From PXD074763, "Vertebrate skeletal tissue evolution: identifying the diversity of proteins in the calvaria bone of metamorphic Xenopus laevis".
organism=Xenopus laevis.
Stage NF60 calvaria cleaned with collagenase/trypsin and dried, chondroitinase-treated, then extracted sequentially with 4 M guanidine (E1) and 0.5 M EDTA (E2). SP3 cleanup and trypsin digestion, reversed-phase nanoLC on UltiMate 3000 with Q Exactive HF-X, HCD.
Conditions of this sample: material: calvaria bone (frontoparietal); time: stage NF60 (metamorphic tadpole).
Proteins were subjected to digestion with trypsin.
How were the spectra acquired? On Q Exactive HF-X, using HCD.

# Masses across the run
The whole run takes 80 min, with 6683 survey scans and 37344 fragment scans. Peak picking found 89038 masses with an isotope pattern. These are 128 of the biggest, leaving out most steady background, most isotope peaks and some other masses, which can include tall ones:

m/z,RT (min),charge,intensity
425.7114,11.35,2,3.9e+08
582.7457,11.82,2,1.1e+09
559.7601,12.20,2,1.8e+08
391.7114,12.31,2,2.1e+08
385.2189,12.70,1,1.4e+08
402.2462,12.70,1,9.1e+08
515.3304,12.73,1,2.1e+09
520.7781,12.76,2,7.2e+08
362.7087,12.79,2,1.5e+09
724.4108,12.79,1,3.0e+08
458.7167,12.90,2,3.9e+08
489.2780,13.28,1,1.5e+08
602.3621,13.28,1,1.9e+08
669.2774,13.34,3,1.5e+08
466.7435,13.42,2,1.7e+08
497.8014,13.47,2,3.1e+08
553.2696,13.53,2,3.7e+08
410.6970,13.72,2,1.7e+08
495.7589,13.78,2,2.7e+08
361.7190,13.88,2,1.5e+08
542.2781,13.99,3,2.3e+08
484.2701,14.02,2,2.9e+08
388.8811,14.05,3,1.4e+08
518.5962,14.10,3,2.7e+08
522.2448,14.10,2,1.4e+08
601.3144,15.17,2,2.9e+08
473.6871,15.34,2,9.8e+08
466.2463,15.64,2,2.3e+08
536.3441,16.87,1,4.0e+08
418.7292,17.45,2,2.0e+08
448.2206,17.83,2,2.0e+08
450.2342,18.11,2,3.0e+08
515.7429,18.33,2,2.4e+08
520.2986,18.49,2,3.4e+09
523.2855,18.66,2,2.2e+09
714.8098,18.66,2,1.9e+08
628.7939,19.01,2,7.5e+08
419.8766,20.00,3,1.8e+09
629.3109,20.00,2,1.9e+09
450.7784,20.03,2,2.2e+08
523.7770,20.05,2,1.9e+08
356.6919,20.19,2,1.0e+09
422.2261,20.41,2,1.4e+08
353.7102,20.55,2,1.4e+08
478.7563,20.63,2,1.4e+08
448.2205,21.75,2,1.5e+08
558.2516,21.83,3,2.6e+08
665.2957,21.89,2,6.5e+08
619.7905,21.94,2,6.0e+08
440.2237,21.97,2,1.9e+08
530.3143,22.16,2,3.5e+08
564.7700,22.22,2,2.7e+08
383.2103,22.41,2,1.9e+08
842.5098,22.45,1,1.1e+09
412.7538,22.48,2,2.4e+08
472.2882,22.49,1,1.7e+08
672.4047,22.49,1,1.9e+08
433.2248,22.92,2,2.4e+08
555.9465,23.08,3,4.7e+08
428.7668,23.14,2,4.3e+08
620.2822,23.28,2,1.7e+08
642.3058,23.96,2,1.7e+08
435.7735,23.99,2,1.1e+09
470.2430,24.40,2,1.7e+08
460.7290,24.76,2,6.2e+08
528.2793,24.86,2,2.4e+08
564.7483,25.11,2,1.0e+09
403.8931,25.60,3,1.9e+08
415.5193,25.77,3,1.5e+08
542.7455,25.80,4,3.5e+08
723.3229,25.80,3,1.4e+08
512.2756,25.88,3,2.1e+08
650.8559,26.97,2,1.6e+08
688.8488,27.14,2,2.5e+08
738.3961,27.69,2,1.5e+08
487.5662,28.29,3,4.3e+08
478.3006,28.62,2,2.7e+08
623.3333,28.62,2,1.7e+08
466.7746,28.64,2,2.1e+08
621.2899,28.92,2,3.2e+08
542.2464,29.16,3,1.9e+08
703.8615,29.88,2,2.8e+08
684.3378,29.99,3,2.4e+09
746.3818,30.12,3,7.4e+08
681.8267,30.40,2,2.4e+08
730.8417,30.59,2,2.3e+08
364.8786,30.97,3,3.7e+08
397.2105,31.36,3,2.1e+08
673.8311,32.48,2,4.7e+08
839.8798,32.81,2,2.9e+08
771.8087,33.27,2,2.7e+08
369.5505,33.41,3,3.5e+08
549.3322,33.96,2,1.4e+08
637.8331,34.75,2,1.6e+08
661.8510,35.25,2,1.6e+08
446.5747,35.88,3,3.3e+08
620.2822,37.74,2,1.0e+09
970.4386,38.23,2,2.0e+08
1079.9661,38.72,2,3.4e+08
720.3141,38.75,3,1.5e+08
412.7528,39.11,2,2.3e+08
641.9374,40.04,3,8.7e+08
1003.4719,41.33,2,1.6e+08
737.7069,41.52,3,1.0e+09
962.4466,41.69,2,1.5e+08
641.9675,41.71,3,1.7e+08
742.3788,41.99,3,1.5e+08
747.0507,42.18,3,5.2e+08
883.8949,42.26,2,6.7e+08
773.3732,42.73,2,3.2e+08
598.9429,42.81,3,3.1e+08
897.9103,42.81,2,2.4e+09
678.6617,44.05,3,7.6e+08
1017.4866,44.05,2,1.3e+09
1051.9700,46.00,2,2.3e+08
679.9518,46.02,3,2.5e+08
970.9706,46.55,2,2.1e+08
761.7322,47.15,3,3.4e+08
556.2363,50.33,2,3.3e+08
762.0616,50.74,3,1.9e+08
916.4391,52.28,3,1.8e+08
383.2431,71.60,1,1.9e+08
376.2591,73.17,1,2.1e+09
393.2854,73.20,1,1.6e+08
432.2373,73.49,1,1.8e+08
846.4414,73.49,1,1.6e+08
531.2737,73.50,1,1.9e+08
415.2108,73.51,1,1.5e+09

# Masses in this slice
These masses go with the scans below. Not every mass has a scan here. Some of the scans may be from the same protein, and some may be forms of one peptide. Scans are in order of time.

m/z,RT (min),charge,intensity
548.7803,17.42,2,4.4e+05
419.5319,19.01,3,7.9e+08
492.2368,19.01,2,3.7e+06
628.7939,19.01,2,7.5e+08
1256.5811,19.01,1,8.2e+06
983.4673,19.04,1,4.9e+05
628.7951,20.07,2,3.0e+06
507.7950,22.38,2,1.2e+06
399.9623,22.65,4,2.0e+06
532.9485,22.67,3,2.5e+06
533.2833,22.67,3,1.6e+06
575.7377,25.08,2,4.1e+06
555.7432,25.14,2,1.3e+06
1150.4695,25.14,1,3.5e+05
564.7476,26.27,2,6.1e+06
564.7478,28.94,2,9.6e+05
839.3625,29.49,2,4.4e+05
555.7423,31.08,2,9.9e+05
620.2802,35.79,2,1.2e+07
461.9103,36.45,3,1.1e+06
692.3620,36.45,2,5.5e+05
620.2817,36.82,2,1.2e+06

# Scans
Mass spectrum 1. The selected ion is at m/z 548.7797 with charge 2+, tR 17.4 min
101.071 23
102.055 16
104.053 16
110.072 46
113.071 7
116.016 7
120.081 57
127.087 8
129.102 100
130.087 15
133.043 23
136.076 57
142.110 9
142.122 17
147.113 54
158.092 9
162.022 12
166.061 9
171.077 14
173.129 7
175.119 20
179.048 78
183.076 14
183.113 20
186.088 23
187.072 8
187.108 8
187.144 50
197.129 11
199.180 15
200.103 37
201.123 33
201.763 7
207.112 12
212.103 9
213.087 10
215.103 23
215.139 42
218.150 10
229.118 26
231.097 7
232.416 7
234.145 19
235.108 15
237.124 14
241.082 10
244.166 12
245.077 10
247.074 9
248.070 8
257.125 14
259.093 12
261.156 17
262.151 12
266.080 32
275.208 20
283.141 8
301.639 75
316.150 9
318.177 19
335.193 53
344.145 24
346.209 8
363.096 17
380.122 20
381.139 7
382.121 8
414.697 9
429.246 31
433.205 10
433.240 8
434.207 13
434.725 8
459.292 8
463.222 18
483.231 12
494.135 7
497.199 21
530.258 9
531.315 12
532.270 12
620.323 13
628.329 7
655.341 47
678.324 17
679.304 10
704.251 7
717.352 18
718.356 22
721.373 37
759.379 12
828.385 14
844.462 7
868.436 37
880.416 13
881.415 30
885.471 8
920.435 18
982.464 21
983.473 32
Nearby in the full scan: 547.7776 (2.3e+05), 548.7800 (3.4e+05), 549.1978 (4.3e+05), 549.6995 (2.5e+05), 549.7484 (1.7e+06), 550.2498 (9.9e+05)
Peak identities: 147.113 y1 +K | 275.208 y2 +K | 620.323 y5 +ETD | 721.373 y6 +T | 868.436 y7 +F | 434.725 y7++ | 983.473 y8 +D | 229.118 b2 +LD | 129.102 y1-H2O | 130.087 y1-NH3 | 483.231 y8-H2O++ | 201.123 a2 | 102.055 imm. E | 120.081 imm. F
Best hit: LDFTETDKK - secure
From: IZUMO1 receptor, JUNO L homeolog precursor (izumo1r.L, Q6GPF7)

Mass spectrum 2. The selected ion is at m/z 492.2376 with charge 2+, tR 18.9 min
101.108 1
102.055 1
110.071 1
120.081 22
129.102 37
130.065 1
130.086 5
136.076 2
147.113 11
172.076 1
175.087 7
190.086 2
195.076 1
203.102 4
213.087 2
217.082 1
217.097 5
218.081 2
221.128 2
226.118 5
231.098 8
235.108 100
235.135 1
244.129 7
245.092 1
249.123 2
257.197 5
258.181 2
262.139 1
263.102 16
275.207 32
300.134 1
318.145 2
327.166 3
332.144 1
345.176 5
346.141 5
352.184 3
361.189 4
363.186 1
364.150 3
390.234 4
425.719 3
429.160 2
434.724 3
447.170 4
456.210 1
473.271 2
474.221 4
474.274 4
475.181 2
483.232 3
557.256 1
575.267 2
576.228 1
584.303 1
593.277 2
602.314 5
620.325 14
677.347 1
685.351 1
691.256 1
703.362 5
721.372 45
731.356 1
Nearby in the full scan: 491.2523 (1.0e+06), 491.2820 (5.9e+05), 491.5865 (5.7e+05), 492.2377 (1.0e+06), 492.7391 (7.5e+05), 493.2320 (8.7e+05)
Against scan 1, this peptide measures about 113.08 Da lighter. Shared peaks include that scan's y1, y2, y5, y6 and y7++.
Peak identities: 147.113 y1 +K | 275.207 y2 +K | 390.234 y3 +D | 620.325 y5 +ET | 721.372 y6 +T | 361.189 y6++ | 434.724 y7++ +F | 263.102 b2 +DF | 364.150 b3 +T | 129.102 y1-H2O | 130.086 y1-NH3 | 257.197 y2-H2O | 258.181 y2-NH3 | 473.271 y4-H2O | 602.314 y5-H2O | 703.362 y6-H2O | 352.184 y6-H2O++ | 425.719 y7-H2O++ | 245.092 b2-H2O | 346.141 b3-H2O | 475.181 b4-H2O | 576.228 b5-H2O | 691.256 b6-H2O | 235.108 a2 | 483.232 parent-H2O++ | 203.102 int(TE-CO) | 213.087 int(TE-H2O) | 217.082 int(TD) | 221.128 int(FT-CO) | 231.098 int(TE) | 244.129 int(DK) | 249.123 int(FT) | 327.166 int(TDK-H2O) | 332.144 int(TET) | 345.176 int(TDK) | 447.170 int(TETD) | 474.221 int(ETDK) | 101.108 imm. K | 102.055 imm. E | 120.081 imm. F
Best hit: DFTETDKK - secure
From: IZUMO1 receptor, JUNO L homeolog precursor (izumo1r.L, Q6GPF7)

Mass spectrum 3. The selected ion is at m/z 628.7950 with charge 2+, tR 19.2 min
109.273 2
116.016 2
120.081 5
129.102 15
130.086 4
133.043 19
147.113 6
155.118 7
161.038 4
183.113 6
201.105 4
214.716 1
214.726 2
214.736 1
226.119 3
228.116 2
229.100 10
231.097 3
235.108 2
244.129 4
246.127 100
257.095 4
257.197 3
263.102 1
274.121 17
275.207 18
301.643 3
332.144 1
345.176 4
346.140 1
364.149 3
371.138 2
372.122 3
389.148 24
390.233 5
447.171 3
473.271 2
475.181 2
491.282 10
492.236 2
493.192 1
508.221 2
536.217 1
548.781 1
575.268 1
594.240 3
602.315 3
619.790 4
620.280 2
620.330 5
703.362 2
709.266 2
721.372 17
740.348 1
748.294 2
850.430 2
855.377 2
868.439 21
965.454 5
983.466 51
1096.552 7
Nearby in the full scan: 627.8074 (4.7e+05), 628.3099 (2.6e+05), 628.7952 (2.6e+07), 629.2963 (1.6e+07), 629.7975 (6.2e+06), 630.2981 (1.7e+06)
Compared with scan 1, this peptide measures about 160.03 Da heavier. The peaks in common include scan 1's y1, y2, y5, y6, y7 and y8. Shifted by that mass: that scan's b2 to 389.148 (b3 here).
Peak identities: 147.113 y1 +K | 275.207 y2 +K | 390.233 y3 +D | 491.282 y4 +T | 620.330 y5 +E | 721.372 y6 +T | 868.439 y7 +F | 983.466 y8 +D | 492.236 y8++ | 1096.552 y9 +L | 548.781 y9++ | 274.121 b2 +C(cam)L | 389.148 b3 +D | 536.217 b4 +F | 129.102 y1-H2O | 130.086 y1-NH3 | 257.197 y2-H2O | 473.271 y4-H2O | 602.315 y5-H2O | 703.362 y6-H2O | 850.430 y7-H2O | 965.454 y8-H2O | 371.138 b3-H2O | 748.294 b6-H2O | 133.043 a1 | 246.127 a2 | 508.221 a4 | 619.790 parent-H2O++ | 620.280 parent-NH3++ | 231.097 int(TE) | 235.108 int(DF-CO) | 244.129 int(DK) | 263.102 int(DF) | 332.144 int(TET) | 345.176 int(TDK) | 346.140 int(DFT-H2O) | 364.149 int(DFT) | 447.171 int(TETD) | 493.192 int(DFTE) | 120.081 imm. F
Best hit: C(cam)LDFTETDKK - secure
From: IZUMO1 receptor, JUNO L homeolog precursor (izumo1r.L, Q6GPF7)

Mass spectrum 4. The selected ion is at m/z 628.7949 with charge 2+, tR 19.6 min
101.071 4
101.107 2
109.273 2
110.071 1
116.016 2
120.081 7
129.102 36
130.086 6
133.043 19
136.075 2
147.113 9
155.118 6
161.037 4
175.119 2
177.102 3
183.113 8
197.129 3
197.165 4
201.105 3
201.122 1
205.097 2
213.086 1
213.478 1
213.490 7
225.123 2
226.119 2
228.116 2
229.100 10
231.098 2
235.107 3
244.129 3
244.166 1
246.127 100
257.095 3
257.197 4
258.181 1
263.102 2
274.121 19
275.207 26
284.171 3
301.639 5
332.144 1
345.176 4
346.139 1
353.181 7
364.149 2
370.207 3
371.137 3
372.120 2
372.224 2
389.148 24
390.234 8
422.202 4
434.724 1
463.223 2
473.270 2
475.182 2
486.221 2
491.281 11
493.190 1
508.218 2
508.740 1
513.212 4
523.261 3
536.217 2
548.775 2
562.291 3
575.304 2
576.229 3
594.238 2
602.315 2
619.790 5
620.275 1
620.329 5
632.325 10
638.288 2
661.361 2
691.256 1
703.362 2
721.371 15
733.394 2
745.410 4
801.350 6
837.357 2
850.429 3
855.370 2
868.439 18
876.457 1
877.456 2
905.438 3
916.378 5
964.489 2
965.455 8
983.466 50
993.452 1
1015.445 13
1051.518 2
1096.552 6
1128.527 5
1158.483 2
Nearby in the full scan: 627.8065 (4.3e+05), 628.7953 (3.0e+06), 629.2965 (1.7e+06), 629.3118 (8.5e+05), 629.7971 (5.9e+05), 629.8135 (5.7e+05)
Same precursor as scan 3 and at about the same time. The peaks in common include that scan's y3, y4, y5, y6, y7, y8, y9 and y9++.
Peak identities: 147.113 y1 +K | 275.207 y2 +K | 390.234 y3 +D | 491.281 y4 +T | 620.329 y5 +E | 721.371 y6 +T | 868.439 y7 +F | 434.724 y7++ | 983.466 y8 +D | 1096.552 y9 +L | 548.775 y9++ | 274.121 b2 +C(cam)L | 389.148 b3 +D | 536.217 b4 +F | 129.102 y1-H2O | 130.086 y1-NH3 | 257.197 y2-H2O | 258.181 y2-NH3 | 372.224 y3-H2O | 473.270 y4-H2O | 602.315 y5-H2O | 703.362 y6-H2O | 850.429 y7-H2O | 965.455 y8-H2O | 371.137 b3-H2O | 133.043 a1 | 246.127 a2 | 508.218 a4 | 619.790 parent-H2O++ | 620.275 parent-NH3++ | 213.086 int(TE-H2O) | 231.098 int(TE) | 235.107 int(DF-CO) | 244.129 int(DK) | 263.102 int(DF) | 332.144 int(TET) | 345.176 int(TDK) | 346.139 int(DFT-H2O) | 364.149 int(DFT) | 493.190 int(DFTE) | 101.107 imm. K | 120.081 imm. F
Best hit: C(cam)LDFTETDKK - secure
From: IZUMO1 receptor, JUNO L homeolog precursor (izumo1r.L, Q6GPF7)

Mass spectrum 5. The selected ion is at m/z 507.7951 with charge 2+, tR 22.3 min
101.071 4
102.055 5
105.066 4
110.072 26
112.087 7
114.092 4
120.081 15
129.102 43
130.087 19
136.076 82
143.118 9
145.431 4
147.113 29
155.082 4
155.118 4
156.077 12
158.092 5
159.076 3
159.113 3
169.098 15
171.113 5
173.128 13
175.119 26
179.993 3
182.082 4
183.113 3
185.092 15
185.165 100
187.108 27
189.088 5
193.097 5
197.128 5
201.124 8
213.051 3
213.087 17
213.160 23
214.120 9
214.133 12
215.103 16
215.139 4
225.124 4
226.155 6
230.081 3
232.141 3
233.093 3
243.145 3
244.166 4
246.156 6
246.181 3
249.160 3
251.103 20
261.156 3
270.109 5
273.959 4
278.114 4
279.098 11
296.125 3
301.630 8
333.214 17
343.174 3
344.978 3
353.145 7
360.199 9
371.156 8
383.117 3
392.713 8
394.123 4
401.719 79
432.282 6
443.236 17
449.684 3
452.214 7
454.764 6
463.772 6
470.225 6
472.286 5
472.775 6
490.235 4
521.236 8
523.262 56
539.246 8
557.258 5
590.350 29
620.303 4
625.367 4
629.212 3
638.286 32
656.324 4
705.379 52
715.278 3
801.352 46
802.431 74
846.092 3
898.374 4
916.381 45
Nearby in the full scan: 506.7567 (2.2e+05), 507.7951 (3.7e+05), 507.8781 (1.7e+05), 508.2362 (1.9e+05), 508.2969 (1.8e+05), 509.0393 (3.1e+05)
Peak identities: 147.113 y1 +K | 246.181 y2 +V | 333.214 y3 +S | 432.282 y4 +V | 590.350 y6 +GT | 705.379 y7 +D | 802.431 y8 +P | 401.719 y8++ | 213.160 b2 +VL | 129.102 y1-H2O | 130.087 y1-NH3 | 392.713 y8-H2O++ | 185.165 a2 | 270.109 int(PDG) | 371.156 int(PDGT) | 470.225 int(PDGTV) | 557.258 int(PDGTVS)
Best hit: VLPDGTVSVK - secure
From: Blastomere cadherin-like isoform X1 (XB5750836.S, A0A8J0U621)

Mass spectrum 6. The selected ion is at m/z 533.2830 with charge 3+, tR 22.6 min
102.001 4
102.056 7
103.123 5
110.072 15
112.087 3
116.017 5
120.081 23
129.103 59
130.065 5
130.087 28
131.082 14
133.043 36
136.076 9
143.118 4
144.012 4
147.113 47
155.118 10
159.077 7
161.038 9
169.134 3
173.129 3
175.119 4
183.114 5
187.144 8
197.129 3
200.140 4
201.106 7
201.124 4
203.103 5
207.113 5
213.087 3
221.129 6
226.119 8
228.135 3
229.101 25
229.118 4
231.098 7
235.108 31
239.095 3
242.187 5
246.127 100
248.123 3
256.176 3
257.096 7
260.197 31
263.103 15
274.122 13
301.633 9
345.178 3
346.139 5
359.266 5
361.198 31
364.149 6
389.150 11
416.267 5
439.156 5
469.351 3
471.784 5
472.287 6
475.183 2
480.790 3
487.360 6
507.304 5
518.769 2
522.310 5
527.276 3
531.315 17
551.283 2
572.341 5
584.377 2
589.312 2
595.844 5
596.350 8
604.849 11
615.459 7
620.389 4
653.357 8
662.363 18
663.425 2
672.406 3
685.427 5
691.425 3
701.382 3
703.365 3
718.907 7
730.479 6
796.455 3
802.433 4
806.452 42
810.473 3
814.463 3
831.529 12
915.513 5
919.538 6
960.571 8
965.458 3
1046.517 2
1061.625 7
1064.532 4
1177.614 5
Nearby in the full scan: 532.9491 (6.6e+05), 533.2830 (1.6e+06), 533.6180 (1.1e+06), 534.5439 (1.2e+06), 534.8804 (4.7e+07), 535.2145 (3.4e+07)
Peak identities: 147.113 y1 +K | 260.197 y2 +I | 359.266 y3 +V | 487.360 y4 +K | 615.459 y5 +K | 730.479 y6 +D | 831.529 y7 +T | 416.267 y7++ | 960.571 y8 +E | 480.790 y8++ | 1061.625 y9 +T | 531.315 y9++ | 604.849 y10++ +F | 662.363 y11++ +D | 718.907 y12++ +L | 274.122 b2 +C(cam)L | 389.150 b3 +D | 129.103 y1-H2O | 130.087 y1-NH3 | 242.187 y2-H2O | 469.351 y4-H2O | 471.784 y8-H2O++ | 522.310 y9-H2O++ | 595.844 y10-H2O++ | 653.357 y11-H2O++ | 133.043 a1 | 246.127 a2 | 527.276 parent-NH3+++ | 201.124 int(LD-CO) | 203.103 int(TE-CO) | 213.087 int(TE-H2O) | 229.118 int(LD) | 231.098 int(TE) | 235.108 int(DF-CO) | 263.103 int(DF) | 345.178 int(TDK) | 346.139 int(DFT-H2O) | 364.149 int(DFT) | 102.056 imm. E | 120.081 imm. F | 472.287 y8-H2O++ isotope | 596.350 y10-H2O++ isotope
Best hit: C(cam)LDFTETDKKVIK with an M+1 precursor - secure
From: IZUMO1 receptor, JUNO L homeolog precursor (izumo1r.L, Q6GPF7)

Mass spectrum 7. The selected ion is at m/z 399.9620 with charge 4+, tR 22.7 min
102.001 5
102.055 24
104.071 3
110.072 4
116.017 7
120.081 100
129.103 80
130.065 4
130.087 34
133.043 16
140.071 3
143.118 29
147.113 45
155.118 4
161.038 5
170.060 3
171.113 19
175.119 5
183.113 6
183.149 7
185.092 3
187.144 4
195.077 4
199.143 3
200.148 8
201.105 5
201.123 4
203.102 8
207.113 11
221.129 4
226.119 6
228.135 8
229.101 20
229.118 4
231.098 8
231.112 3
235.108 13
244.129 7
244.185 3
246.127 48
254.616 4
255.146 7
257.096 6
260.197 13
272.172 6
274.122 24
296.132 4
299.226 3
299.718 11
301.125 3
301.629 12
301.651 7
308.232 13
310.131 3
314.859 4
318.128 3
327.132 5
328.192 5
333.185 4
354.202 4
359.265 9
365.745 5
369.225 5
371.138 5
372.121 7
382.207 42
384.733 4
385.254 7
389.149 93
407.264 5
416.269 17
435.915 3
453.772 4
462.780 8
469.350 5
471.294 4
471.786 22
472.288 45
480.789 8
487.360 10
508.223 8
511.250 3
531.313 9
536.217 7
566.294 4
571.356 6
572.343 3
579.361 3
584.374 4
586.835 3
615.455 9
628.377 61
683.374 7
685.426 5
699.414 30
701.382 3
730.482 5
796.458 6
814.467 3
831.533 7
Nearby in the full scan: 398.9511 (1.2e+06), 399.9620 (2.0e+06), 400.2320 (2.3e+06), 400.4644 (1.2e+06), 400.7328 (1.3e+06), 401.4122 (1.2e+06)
Compared with scan 3, this peptide measures about 340.24 Da heavier. Recurring here: that scan's b2, b3, b4 and y1. Moved by the same mass: scan 3's y2 to 615.455 (y5 here), y3 to 730.482 (y6 here), y4 to 831.533 (y7 here).
Peak identities: 147.113 y1 +K | 260.197 y2 +I | 359.265 y3 +V | 487.360 y4 +K | 244.185 y4++ | 615.455 y5 +K | 308.232 y5++ | 730.482 y6 +D | 365.745 y6++ | 831.533 y7 +T | 416.269 y7++ | 480.789 y8++ +E | 531.313 y9++ +T | 274.122 b2 +C(cam)L | 389.149 b3 +D | 536.217 b4 +F | 129.103 y1-H2O | 130.087 y1-NH3 | 469.350 y4-H2O | 299.718 y5-NH3++ | 407.264 y7-H2O++ | 471.786 y8-H2O++ | 371.138 b3-H2O | 133.043 a1 | 246.127 a2 | 508.223 a4 | 201.123 int(LD-CO) | 203.102 int(TE-CO) | 229.118 int(LD) | 231.098 int(TE) | 244.129 int(DK) | 471.294 int(DKKV) | 102.055 imm. E | 120.081 imm. F
Best hit: C(cam)LDFTETDKKVIK - secure
From: IZUMO1 receptor, JUNO L homeolog precursor (izumo1r.L, Q6GPF7)

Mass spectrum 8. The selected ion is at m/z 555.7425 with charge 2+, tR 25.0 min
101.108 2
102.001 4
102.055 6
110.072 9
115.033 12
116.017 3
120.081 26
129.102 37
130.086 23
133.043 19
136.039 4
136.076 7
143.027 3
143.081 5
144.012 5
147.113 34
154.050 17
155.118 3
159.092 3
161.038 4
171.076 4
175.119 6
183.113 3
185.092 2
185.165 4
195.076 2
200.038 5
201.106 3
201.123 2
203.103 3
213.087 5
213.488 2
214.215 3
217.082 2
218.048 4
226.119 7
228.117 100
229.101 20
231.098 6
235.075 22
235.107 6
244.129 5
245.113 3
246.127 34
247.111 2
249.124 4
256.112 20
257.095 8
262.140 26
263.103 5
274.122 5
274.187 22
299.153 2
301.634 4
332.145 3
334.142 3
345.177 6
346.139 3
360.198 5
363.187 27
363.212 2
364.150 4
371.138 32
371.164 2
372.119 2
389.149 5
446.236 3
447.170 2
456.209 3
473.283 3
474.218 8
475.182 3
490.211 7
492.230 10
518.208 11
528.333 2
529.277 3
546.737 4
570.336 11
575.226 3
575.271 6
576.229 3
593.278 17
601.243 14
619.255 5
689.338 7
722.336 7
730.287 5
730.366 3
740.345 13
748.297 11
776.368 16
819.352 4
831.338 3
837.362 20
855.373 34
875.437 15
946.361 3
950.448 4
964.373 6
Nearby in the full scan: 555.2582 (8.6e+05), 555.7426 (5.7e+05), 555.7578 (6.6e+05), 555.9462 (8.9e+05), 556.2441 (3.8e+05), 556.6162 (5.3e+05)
Against scan 4, the neutral mass is about 146.10 Da lighter. Recurring here: scan 4's b2 and y1. Shifted by that mass: scan 4's y8 to 837.362 (y7 here), y9 to 950.448 (y8 here).
Peak identities: 147.113 y1 +K | 262.140 y2 +D | 363.187 y3 +T | 492.230 y4 +E | 593.278 y5 +T | 740.345 y6 +F | 837.362 y7 +D(-h2o) | 950.448 y8 +L | 274.122 b2 +C(cam)L | 371.138 b3 +D(-h2o) | 518.208 b4 +F | 619.255 b5 +T | 748.297 b6 +E | 964.373 b8 +TD | 129.102 y1-H2O | 130.086 y1-NH3 | 244.129 y2-H2O | 245.113 y2-NH3 | 345.177 y3-H2O | 474.218 y4-H2O | 575.271 y5-H2O | 722.336 y6-H2O | 819.352 y7-H2O | 256.112 b2-H2O | 601.243 b5-H2O | 730.287 b6-H2O | 831.338 b7-H2O | 946.361 b8-H2O | 133.043 a1 | 246.127 a2 | 490.211 a4 | 546.737 parent-H2O++ | 203.103 int(TE-CO) | 213.087 int(TE-H2O) | 217.082 int(TD) | 231.098 int(TE) | 249.124 int(FT) | 332.145 int(TET) | 346.139 int(D(-h2o)FT) | 447.170 int(TETD) | 475.182 int(D(-h2o)FTE) | 101.108 imm. K | 102.055 imm. E | 120.081 imm. F
Best hit: C(cam)LD(-h2o)FTETDK - probable
From: IZUMO1 receptor, JUNO L homeolog precursor (izumo1r.L, Q6GPF7)

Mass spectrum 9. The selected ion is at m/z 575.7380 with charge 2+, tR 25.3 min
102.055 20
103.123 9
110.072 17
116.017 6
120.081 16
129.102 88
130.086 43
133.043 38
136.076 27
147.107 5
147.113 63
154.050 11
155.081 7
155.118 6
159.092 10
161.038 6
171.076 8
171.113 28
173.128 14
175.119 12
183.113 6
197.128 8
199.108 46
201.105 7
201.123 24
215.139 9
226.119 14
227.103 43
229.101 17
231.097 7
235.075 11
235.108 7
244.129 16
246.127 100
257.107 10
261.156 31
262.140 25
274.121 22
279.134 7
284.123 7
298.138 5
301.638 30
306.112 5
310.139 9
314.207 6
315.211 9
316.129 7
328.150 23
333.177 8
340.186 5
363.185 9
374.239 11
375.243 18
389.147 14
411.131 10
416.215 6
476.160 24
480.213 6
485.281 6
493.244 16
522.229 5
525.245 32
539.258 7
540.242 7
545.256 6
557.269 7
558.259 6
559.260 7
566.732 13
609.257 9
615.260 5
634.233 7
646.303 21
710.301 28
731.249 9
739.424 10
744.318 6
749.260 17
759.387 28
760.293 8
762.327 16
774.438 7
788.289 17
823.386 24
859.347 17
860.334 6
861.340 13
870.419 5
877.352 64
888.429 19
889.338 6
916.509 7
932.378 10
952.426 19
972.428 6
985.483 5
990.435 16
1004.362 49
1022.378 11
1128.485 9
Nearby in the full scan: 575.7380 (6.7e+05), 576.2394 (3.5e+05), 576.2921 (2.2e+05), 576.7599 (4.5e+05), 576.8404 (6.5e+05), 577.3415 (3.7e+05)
Compared with scan 8, the neutral mass is about 39.99 Da heavier. Shared peaks include that scan's b2, y1, y2 and y3. Moved by the same mass: scan 8's b6 to 788.289, b8 to 1004.362, y7 to 877.352, y8 to 990.435.
Peak identities: 147.113 y1 +K | 262.140 y2 +D | 363.185 y3 +T | 615.260 y5 +TE(na) | 762.327 y6 +F | 877.352 y7 +D | 990.435 y8 +L | 274.121 b2 +C(cam)L | 389.147 b3 +D | 788.289 b6 +FTE(na) | 889.338 b7 +T | 1004.362 b8 +D | 129.102 y1-H2O | 130.086 y1-NH3 | 244.129 y2-H2O | 744.318 y6-H2O | 859.347 y7-H2O | 860.334 y7-NH3 | 972.428 y8-H2O | 133.043 a1 | 246.127 a2 | 760.293 a6 | 861.340 a7 | 566.732 parent-H2O++ | 120.081 imm. F
Best hit: C(cam)LDFTETDK + a sodium ion in place of a proton (+21.982 Da) (site open) - probable
From: IZUMO1 receptor, JUNO L homeolog precursor (izumo1r.L, Q6GPF7)

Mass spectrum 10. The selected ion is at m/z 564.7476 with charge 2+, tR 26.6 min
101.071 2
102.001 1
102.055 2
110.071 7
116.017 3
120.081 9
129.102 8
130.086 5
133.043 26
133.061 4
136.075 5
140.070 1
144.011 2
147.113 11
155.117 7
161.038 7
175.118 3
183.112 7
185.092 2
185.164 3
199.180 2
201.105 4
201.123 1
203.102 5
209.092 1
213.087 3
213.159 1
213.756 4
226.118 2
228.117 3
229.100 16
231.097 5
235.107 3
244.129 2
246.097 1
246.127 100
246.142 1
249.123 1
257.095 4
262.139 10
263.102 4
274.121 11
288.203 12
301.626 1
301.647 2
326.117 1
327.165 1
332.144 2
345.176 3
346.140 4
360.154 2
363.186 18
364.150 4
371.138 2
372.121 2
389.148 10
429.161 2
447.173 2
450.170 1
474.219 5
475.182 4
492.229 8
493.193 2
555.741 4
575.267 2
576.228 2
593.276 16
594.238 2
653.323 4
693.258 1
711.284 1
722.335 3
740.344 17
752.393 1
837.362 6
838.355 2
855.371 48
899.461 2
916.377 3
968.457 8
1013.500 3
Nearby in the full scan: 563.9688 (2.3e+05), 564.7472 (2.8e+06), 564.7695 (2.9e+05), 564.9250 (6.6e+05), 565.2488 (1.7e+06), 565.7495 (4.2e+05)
Relative to scan 8, this peptide measures about 18.01 Da heavier. Recurring here: scan 8's b2, y1, y2, y3, y4, y5 and y6. Shifted by that mass: scan 8's b3 to 389.148, y7 to 855.371, y8 to 968.457.
Peak identities: 147.113 y1 +K | 262.139 y2 +D | 363.186 y3 +T | 492.229 y4 +E | 593.276 y5 +T | 740.344 y6 +F | 855.371 y7 +D | 968.457 y8 +L | 274.121 b2 +C(cam)L | 389.148 b3 +D | 129.102 y1-H2O | 130.086 y1-NH3 | 244.129 y2-H2O | 345.176 y3-H2O | 474.219 y4-H2O | 575.267 y5-H2O | 722.335 y6-H2O | 837.362 y7-H2O | 371.138 b3-H2O | 133.043 a1 | 246.127 a2 | 555.741 parent-H2O++ | 203.102 int(TE-CO) | 213.087 int(TE-H2O) | 231.097 int(TE) | 235.107 int(DF-CO) | 249.123 int(FT) | 263.102 int(DF) | 332.144 int(TET) | 346.140 int(DFT-H2O) | 364.150 int(DFT) | 447.173 int(TETD) | 493.193 int(DFTE) | 102.055 imm. E | 120.081 imm. F
Best hit: C(cam)LDFTETDK - secure
From: IZUMO1 receptor, JUNO L homeolog precursor (izumo1r.L, Q6GPF7)

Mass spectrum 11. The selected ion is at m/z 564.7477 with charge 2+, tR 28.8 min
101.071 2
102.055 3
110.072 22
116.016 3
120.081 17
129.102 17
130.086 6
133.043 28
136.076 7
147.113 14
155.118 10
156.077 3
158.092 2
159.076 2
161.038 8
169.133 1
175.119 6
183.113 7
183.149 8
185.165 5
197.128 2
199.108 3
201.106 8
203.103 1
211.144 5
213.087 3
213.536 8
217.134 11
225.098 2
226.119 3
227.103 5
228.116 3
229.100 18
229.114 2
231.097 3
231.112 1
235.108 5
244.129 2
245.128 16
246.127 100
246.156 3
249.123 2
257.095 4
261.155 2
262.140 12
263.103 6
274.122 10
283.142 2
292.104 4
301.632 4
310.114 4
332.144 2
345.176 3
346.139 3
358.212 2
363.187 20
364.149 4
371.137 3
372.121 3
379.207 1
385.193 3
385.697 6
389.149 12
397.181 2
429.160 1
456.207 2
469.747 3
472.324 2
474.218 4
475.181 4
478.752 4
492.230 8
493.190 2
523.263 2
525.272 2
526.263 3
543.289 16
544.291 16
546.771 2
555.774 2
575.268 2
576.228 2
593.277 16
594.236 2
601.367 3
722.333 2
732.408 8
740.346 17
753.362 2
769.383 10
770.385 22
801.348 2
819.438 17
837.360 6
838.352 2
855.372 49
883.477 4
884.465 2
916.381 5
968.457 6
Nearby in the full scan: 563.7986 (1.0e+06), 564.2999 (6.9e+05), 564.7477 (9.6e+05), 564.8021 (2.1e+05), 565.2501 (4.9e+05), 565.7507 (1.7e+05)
The same precursor as scan 10, but 2 min later. Shared peaks include scan 10's y1, y2, y3, y4, y5, y6, y7 and y8.
Peak identities: 147.113 y1 +K | 262.140 y2 +D | 363.187 y3 +T | 492.230 y4 +E | 593.277 y5 +T | 740.346 y6 +F | 855.372 y7 +D | 968.457 y8 +L | 274.122 b2 +C(cam)L | 389.149 b3 +D | 129.102 y1-H2O | 130.086 y1-NH3 | 244.129 y2-H2O | 345.176 y3-H2O | 474.218 y4-H2O | 575.268 y5-H2O | 722.333 y6-H2O | 837.360 y7-H2O | 838.352 y7-NH3 | 371.137 b3-H2O | 133.043 a1 | 246.127 a2 | 203.103 int(TE-CO) | 213.087 int(TE-H2O) | 231.097 int(TE) | 231.112 int(FT-H2O) | 235.108 int(DF-CO) | 249.123 int(FT) | 263.103 int(DF) | 332.144 int(TET) | 346.139 int(DFT-H2O) | 364.149 int(DFT) | 493.190 int(DFTE) | 102.055 imm. E | 120.081 imm. F
Best hit: C(cam)LDFTETDK - secure
From: IZUMO1 receptor, JUNO L homeolog precursor (izumo1r.L, Q6GPF7)

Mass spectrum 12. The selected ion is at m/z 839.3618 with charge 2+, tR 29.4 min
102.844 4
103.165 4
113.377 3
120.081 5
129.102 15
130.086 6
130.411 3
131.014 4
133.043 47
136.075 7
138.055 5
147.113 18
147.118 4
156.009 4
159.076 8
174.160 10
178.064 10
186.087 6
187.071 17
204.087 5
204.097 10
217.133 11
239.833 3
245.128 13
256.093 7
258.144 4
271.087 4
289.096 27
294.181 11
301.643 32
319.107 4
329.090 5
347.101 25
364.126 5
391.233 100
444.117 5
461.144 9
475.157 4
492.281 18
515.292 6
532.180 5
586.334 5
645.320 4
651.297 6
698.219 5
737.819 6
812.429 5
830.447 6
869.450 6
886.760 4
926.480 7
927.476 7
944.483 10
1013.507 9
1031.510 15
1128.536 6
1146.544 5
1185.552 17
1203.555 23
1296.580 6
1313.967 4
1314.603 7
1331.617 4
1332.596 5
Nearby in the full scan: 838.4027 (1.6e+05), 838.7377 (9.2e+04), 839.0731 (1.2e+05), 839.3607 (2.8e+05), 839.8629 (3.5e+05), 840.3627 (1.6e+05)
Peak identities: no assignments
Best hit: no confident match

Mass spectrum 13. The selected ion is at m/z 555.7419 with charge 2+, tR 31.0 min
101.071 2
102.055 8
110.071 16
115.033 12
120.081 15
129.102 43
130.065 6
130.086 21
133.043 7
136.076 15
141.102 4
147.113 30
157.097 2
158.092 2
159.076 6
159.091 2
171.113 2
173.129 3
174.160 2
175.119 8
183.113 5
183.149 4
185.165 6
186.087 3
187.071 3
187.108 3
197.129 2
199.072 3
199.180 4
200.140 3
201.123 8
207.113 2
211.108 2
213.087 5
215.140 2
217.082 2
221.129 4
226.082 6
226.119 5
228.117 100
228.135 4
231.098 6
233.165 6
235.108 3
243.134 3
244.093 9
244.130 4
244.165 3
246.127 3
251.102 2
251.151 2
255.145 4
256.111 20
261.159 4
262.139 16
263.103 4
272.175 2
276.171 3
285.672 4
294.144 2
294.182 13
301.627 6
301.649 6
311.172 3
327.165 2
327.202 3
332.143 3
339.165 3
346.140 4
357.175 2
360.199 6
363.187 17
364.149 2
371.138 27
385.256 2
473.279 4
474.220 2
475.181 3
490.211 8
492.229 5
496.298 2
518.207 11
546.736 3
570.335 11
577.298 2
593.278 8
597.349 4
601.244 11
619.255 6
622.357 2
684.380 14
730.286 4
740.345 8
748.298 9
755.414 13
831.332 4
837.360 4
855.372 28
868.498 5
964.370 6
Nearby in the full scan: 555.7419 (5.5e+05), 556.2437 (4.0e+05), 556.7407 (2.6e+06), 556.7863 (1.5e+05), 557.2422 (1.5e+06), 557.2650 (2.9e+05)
Peak identities: no assignments
Best hit: unknown

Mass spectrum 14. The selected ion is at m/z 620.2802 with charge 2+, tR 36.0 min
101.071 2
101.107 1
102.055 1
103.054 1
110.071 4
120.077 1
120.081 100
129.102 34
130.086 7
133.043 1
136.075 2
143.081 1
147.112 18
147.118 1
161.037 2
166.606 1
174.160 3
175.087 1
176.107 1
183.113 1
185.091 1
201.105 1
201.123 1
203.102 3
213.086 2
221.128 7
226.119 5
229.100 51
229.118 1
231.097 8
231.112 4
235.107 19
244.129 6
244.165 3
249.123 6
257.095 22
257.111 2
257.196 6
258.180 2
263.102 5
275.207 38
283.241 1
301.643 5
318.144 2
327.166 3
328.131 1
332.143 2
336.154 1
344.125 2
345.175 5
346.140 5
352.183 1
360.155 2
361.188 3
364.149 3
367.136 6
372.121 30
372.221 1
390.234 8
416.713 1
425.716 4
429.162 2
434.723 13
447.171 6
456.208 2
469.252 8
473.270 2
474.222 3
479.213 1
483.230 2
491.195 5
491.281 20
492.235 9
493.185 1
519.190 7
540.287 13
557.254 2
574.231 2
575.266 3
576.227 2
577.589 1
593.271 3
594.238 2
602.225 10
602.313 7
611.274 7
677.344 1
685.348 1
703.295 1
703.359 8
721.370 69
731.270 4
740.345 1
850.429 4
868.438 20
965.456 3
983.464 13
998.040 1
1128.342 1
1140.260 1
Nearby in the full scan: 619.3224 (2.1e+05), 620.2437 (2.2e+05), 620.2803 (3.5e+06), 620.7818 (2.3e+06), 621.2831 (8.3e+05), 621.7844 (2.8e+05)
Relative to scan 4, this peptide measures about 17.03 Da lighter. Shared peaks include scan 4's y1, y2, y3, y4, y6, y7, y7++ and y8. Moved by the same mass: that scan's b2 to 257.095, b3 to 372.121, b4 to 519.190.
Peak identities: 147.112 y1 +K | 275.207 y2 +K | 390.234 y3 +D | 491.281 y4 +T | 721.370 y6 +TE | 361.188 y6++ | 868.438 y7 +F | 434.723 y7++ | 983.464 y8 +D | 492.235 y8++ | 257.095 b2 +C(pyrocam)L | 372.121 b3 +D | 519.190 b4 +F | 129.102 y1-H2O | 130.086 y1-NH3 | 257.196 y2-H2O | 258.180 y2-NH3 | 372.221 y3-H2O | 473.270 y4-H2O | 602.313 y5-H2O | 703.359 y6-H2O | 352.183 y6-H2O++ | 850.429 y7-H2O | 425.716 y7-H2O++ | 965.456 y8-H2O | 483.230 y8-H2O++ | 602.225 b5-H2O | 731.270 b6-H2O | 229.100 a2 | 344.125 a3 | 491.195 a4 | 611.274 parent-H2O++ | 201.123 int(LD-CO) | 203.102 int(TE-CO) | 213.086 int(TE-H2O) | 221.128 int(FT-CO) | 229.118 int(LD) | 231.097 int(TE) | 231.112 int(FT-H2O) | 235.107 int(DF-CO) | 244.129 int(DK) | 249.123 int(FT) | 263.102 int(DF) | 327.166 int(TDK-H2O) | 332.143 int(TET) | 345.175 int(TDK) | 346.140 int(DFT-H2O) | 364.149 int(DFT) | 447.171 int(TETD) | 479.213 int(FTET) | 101.107 imm. K | 102.055 imm. E | 120.081 imm. F
Best hit: C(pyrocam)LDFTETDKK - favoured
From: IZUMO1 receptor, JUNO L homeolog precursor (izumo1r.L, Q6GPF7), if the peptide is right

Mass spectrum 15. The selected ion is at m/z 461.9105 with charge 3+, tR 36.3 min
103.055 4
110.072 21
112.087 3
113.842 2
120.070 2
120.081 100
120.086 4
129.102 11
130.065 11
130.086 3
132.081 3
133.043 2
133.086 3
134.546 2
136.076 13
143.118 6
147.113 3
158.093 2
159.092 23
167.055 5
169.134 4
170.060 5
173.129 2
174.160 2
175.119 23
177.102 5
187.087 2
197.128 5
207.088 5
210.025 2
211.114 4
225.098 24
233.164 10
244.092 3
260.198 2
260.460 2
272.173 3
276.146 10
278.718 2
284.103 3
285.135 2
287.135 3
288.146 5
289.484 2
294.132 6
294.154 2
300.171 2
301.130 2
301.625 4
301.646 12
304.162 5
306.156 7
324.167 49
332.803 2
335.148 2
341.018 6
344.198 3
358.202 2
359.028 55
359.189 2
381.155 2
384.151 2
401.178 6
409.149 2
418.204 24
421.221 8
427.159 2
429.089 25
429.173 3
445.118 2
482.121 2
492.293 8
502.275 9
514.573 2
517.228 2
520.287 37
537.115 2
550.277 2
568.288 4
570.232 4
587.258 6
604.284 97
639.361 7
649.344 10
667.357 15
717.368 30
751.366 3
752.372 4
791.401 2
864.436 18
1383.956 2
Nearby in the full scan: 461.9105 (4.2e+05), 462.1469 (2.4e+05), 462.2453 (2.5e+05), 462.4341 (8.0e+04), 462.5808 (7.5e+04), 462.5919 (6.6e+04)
Peak identities: 175.119 y1 +R | 304.162 y2 +E | 418.204 y3 +N | 604.284 y4 +W | 717.368 y5 +I | 359.189 y5++ | 864.436 y6 +F | 225.098 b2 +HS | 324.167 b3 +V | 421.221 b4 +P | 211.114 b4++ | 520.287 b5 +V | 667.357 b6 +F | 158.093 y1-NH3 | 287.135 y2-NH3 | 401.178 y3-NH3 | 587.258 y4-NH3 | 294.132 y4-NH3++ | 207.088 b2-H2O | 306.156 b3-H2O | 502.275 b5-H2O | 649.344 b6-H2O | 492.293 a5 | 639.361 a6 | 169.134 int(VP-CO) | 197.128 int(VP) | 244.092 int(NE) | 272.173 int(IW-CO) | 300.171 int(IW) | 301.130 int(WN) | 344.198 int(PVF) | 110.072 imm. H | 112.087 imm. R-NH3 | 120.081 imm. F | 159.092 imm. W
Best hit: HSVPVFIWNER - secure
From: Blastomere cadherin-like isoform X1 (XB5750836.S, A0A8J0U621)

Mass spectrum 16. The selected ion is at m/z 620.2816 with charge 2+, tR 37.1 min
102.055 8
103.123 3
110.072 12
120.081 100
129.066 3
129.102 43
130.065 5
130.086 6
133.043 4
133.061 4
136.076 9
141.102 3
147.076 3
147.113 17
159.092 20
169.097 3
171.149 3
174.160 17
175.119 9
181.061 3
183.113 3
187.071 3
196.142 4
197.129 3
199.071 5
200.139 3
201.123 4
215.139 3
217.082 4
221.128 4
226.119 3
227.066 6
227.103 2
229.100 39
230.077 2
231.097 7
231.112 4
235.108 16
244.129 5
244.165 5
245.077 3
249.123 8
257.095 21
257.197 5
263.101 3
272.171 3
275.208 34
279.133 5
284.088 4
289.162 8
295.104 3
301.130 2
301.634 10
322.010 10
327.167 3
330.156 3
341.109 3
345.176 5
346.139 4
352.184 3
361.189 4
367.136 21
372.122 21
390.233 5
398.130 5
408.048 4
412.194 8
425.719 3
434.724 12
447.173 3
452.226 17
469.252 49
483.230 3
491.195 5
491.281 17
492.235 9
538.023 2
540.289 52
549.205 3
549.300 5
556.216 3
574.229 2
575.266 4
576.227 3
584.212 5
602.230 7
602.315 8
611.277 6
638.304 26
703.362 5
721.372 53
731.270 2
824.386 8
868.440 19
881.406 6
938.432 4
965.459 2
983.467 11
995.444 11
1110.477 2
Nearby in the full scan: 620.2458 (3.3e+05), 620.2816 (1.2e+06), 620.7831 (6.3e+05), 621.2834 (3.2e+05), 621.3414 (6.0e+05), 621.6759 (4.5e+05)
Compared with scan 4, this peptide measures about 17.03 Da lighter. Shared peaks include that scan's y1, y2, y3, y4, y6, y7, y7++ and y8. Shifted by that mass: that scan's b2 to 257.095, b3 to 372.122.
Peak identities: 147.113 y1 +K | 275.208 y2 +K | 390.233 y3 +D | 491.281 y4 +T | 721.372 y6 +TE | 361.189 y6++ | 868.440 y7 +F | 434.724 y7++ | 983.467 y8 +D | 492.235 y8++ | 257.095 b2 +C(pyrocam)L | 372.122 b3 +D | 129.102 y1-H2O | 130.086 y1-NH3 | 257.197 y2-H2O | 602.315 y5-H2O | 703.362 y6-H2O | 352.184 y6-H2O++ | 425.719 y7-H2O++ | 965.459 y8-H2O | 483.230 y8-H2O++ | 602.230 b5-H2O | 731.270 b6-H2O | 229.100 a2 | 611.277 parent-H2O++ | 199.071 int(TD-H2O) | 217.082 int(TD) | 221.128 int(FT-CO) | 231.097 int(TE) | 231.112 int(FT-H2O) | 235.108 int(DF-CO) | 244.129 int(DK) | 249.123 int(FT) | 263.101 int(DF) | 327.167 int(TDK-H2O) | 345.176 int(TDK) | 447.173 int(TETD) | 102.055 imm. E | 120.081 imm. F
Best hit: C(pyrocam)LDFTETDKK - favoured
From: IZUMO1 receptor, JUNO L homeolog precursor (izumo1r.L, Q6GPF7), if the peptide is right

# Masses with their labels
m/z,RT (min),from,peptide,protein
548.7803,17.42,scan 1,LDFTETDKK,izumo1r.L
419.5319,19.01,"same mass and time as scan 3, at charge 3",C(cam)LDFTETDKK,izumo1r.L
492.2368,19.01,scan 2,DFTETDKK,izumo1r.L
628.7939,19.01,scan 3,C(cam)LDFTETDKK,izumo1r.L
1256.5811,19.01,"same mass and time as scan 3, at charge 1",C(cam)LDFTETDKK,izumo1r.L
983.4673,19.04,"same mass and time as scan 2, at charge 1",DFTETDKK,izumo1r.L
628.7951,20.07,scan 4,C(cam)LDFTETDKK,izumo1r.L
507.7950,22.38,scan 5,VLPDGTVSVK,Blastomere cadherin-like isoform X1 (A0A8J0U621)
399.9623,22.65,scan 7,C(cam)LDFTETDKKVIK,izumo1r.L
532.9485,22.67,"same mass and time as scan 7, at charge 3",C(cam)LDFTETDKKVIK,izumo1r.L
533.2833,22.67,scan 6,C(cam)LDFTETDKKVIK with an M+1 precursor,izumo1r.L
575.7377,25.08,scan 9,C(cam)LDFTETDK with a sodium ion in place of a proton (+21.982 Da) (unlocalised),izumo1r.L
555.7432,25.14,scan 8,C(cam)LD(-h2o)FTETDK,izumo1r.L
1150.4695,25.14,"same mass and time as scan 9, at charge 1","C(cam)LDFTETDK plus a sodium ion in place of a proton (+21.982 Da), site not determined",izumo1r.L
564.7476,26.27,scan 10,C(cam)LDFTETDK,izumo1r.L
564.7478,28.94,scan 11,C(cam)LDFTETDK,izumo1r.L
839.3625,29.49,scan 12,unknown,-
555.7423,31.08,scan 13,unknown,-
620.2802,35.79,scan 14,C(pyrocam)LDFTETDKK (uncertain),"izumo1r.L, if the peptide is right"
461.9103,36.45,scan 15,HSVPVFIWNER,Blastomere cadherin-like isoform X1 (A0A8J0U621)
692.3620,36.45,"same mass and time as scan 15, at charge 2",HSVPVFIWNER,Blastomere cadherin-like isoform X1 (A0A8J0U621)
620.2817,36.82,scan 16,C(pyrocam)LDFTETDKK (uncertain),"izumo1r.L, if the peptide is right"

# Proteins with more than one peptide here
- Scans 1, 2, 3, 4, 6, 7, 8, 9, 10 and 11: 5 peptides of IZUMO1 receptor, JUNO L homeolog precursor (izumo1r.L, Q6GPF7). These scans cover residues 185-197 of its 233 residues. Scans 14 and 16 may belong here too.
- Scans 5 and 15: 2 peptides of Blastomere cadherin-like isoform X1 (XB5750836.S, A0A8J0U621). These scans cover residues 83-92 and 116-126 of its 135 residues.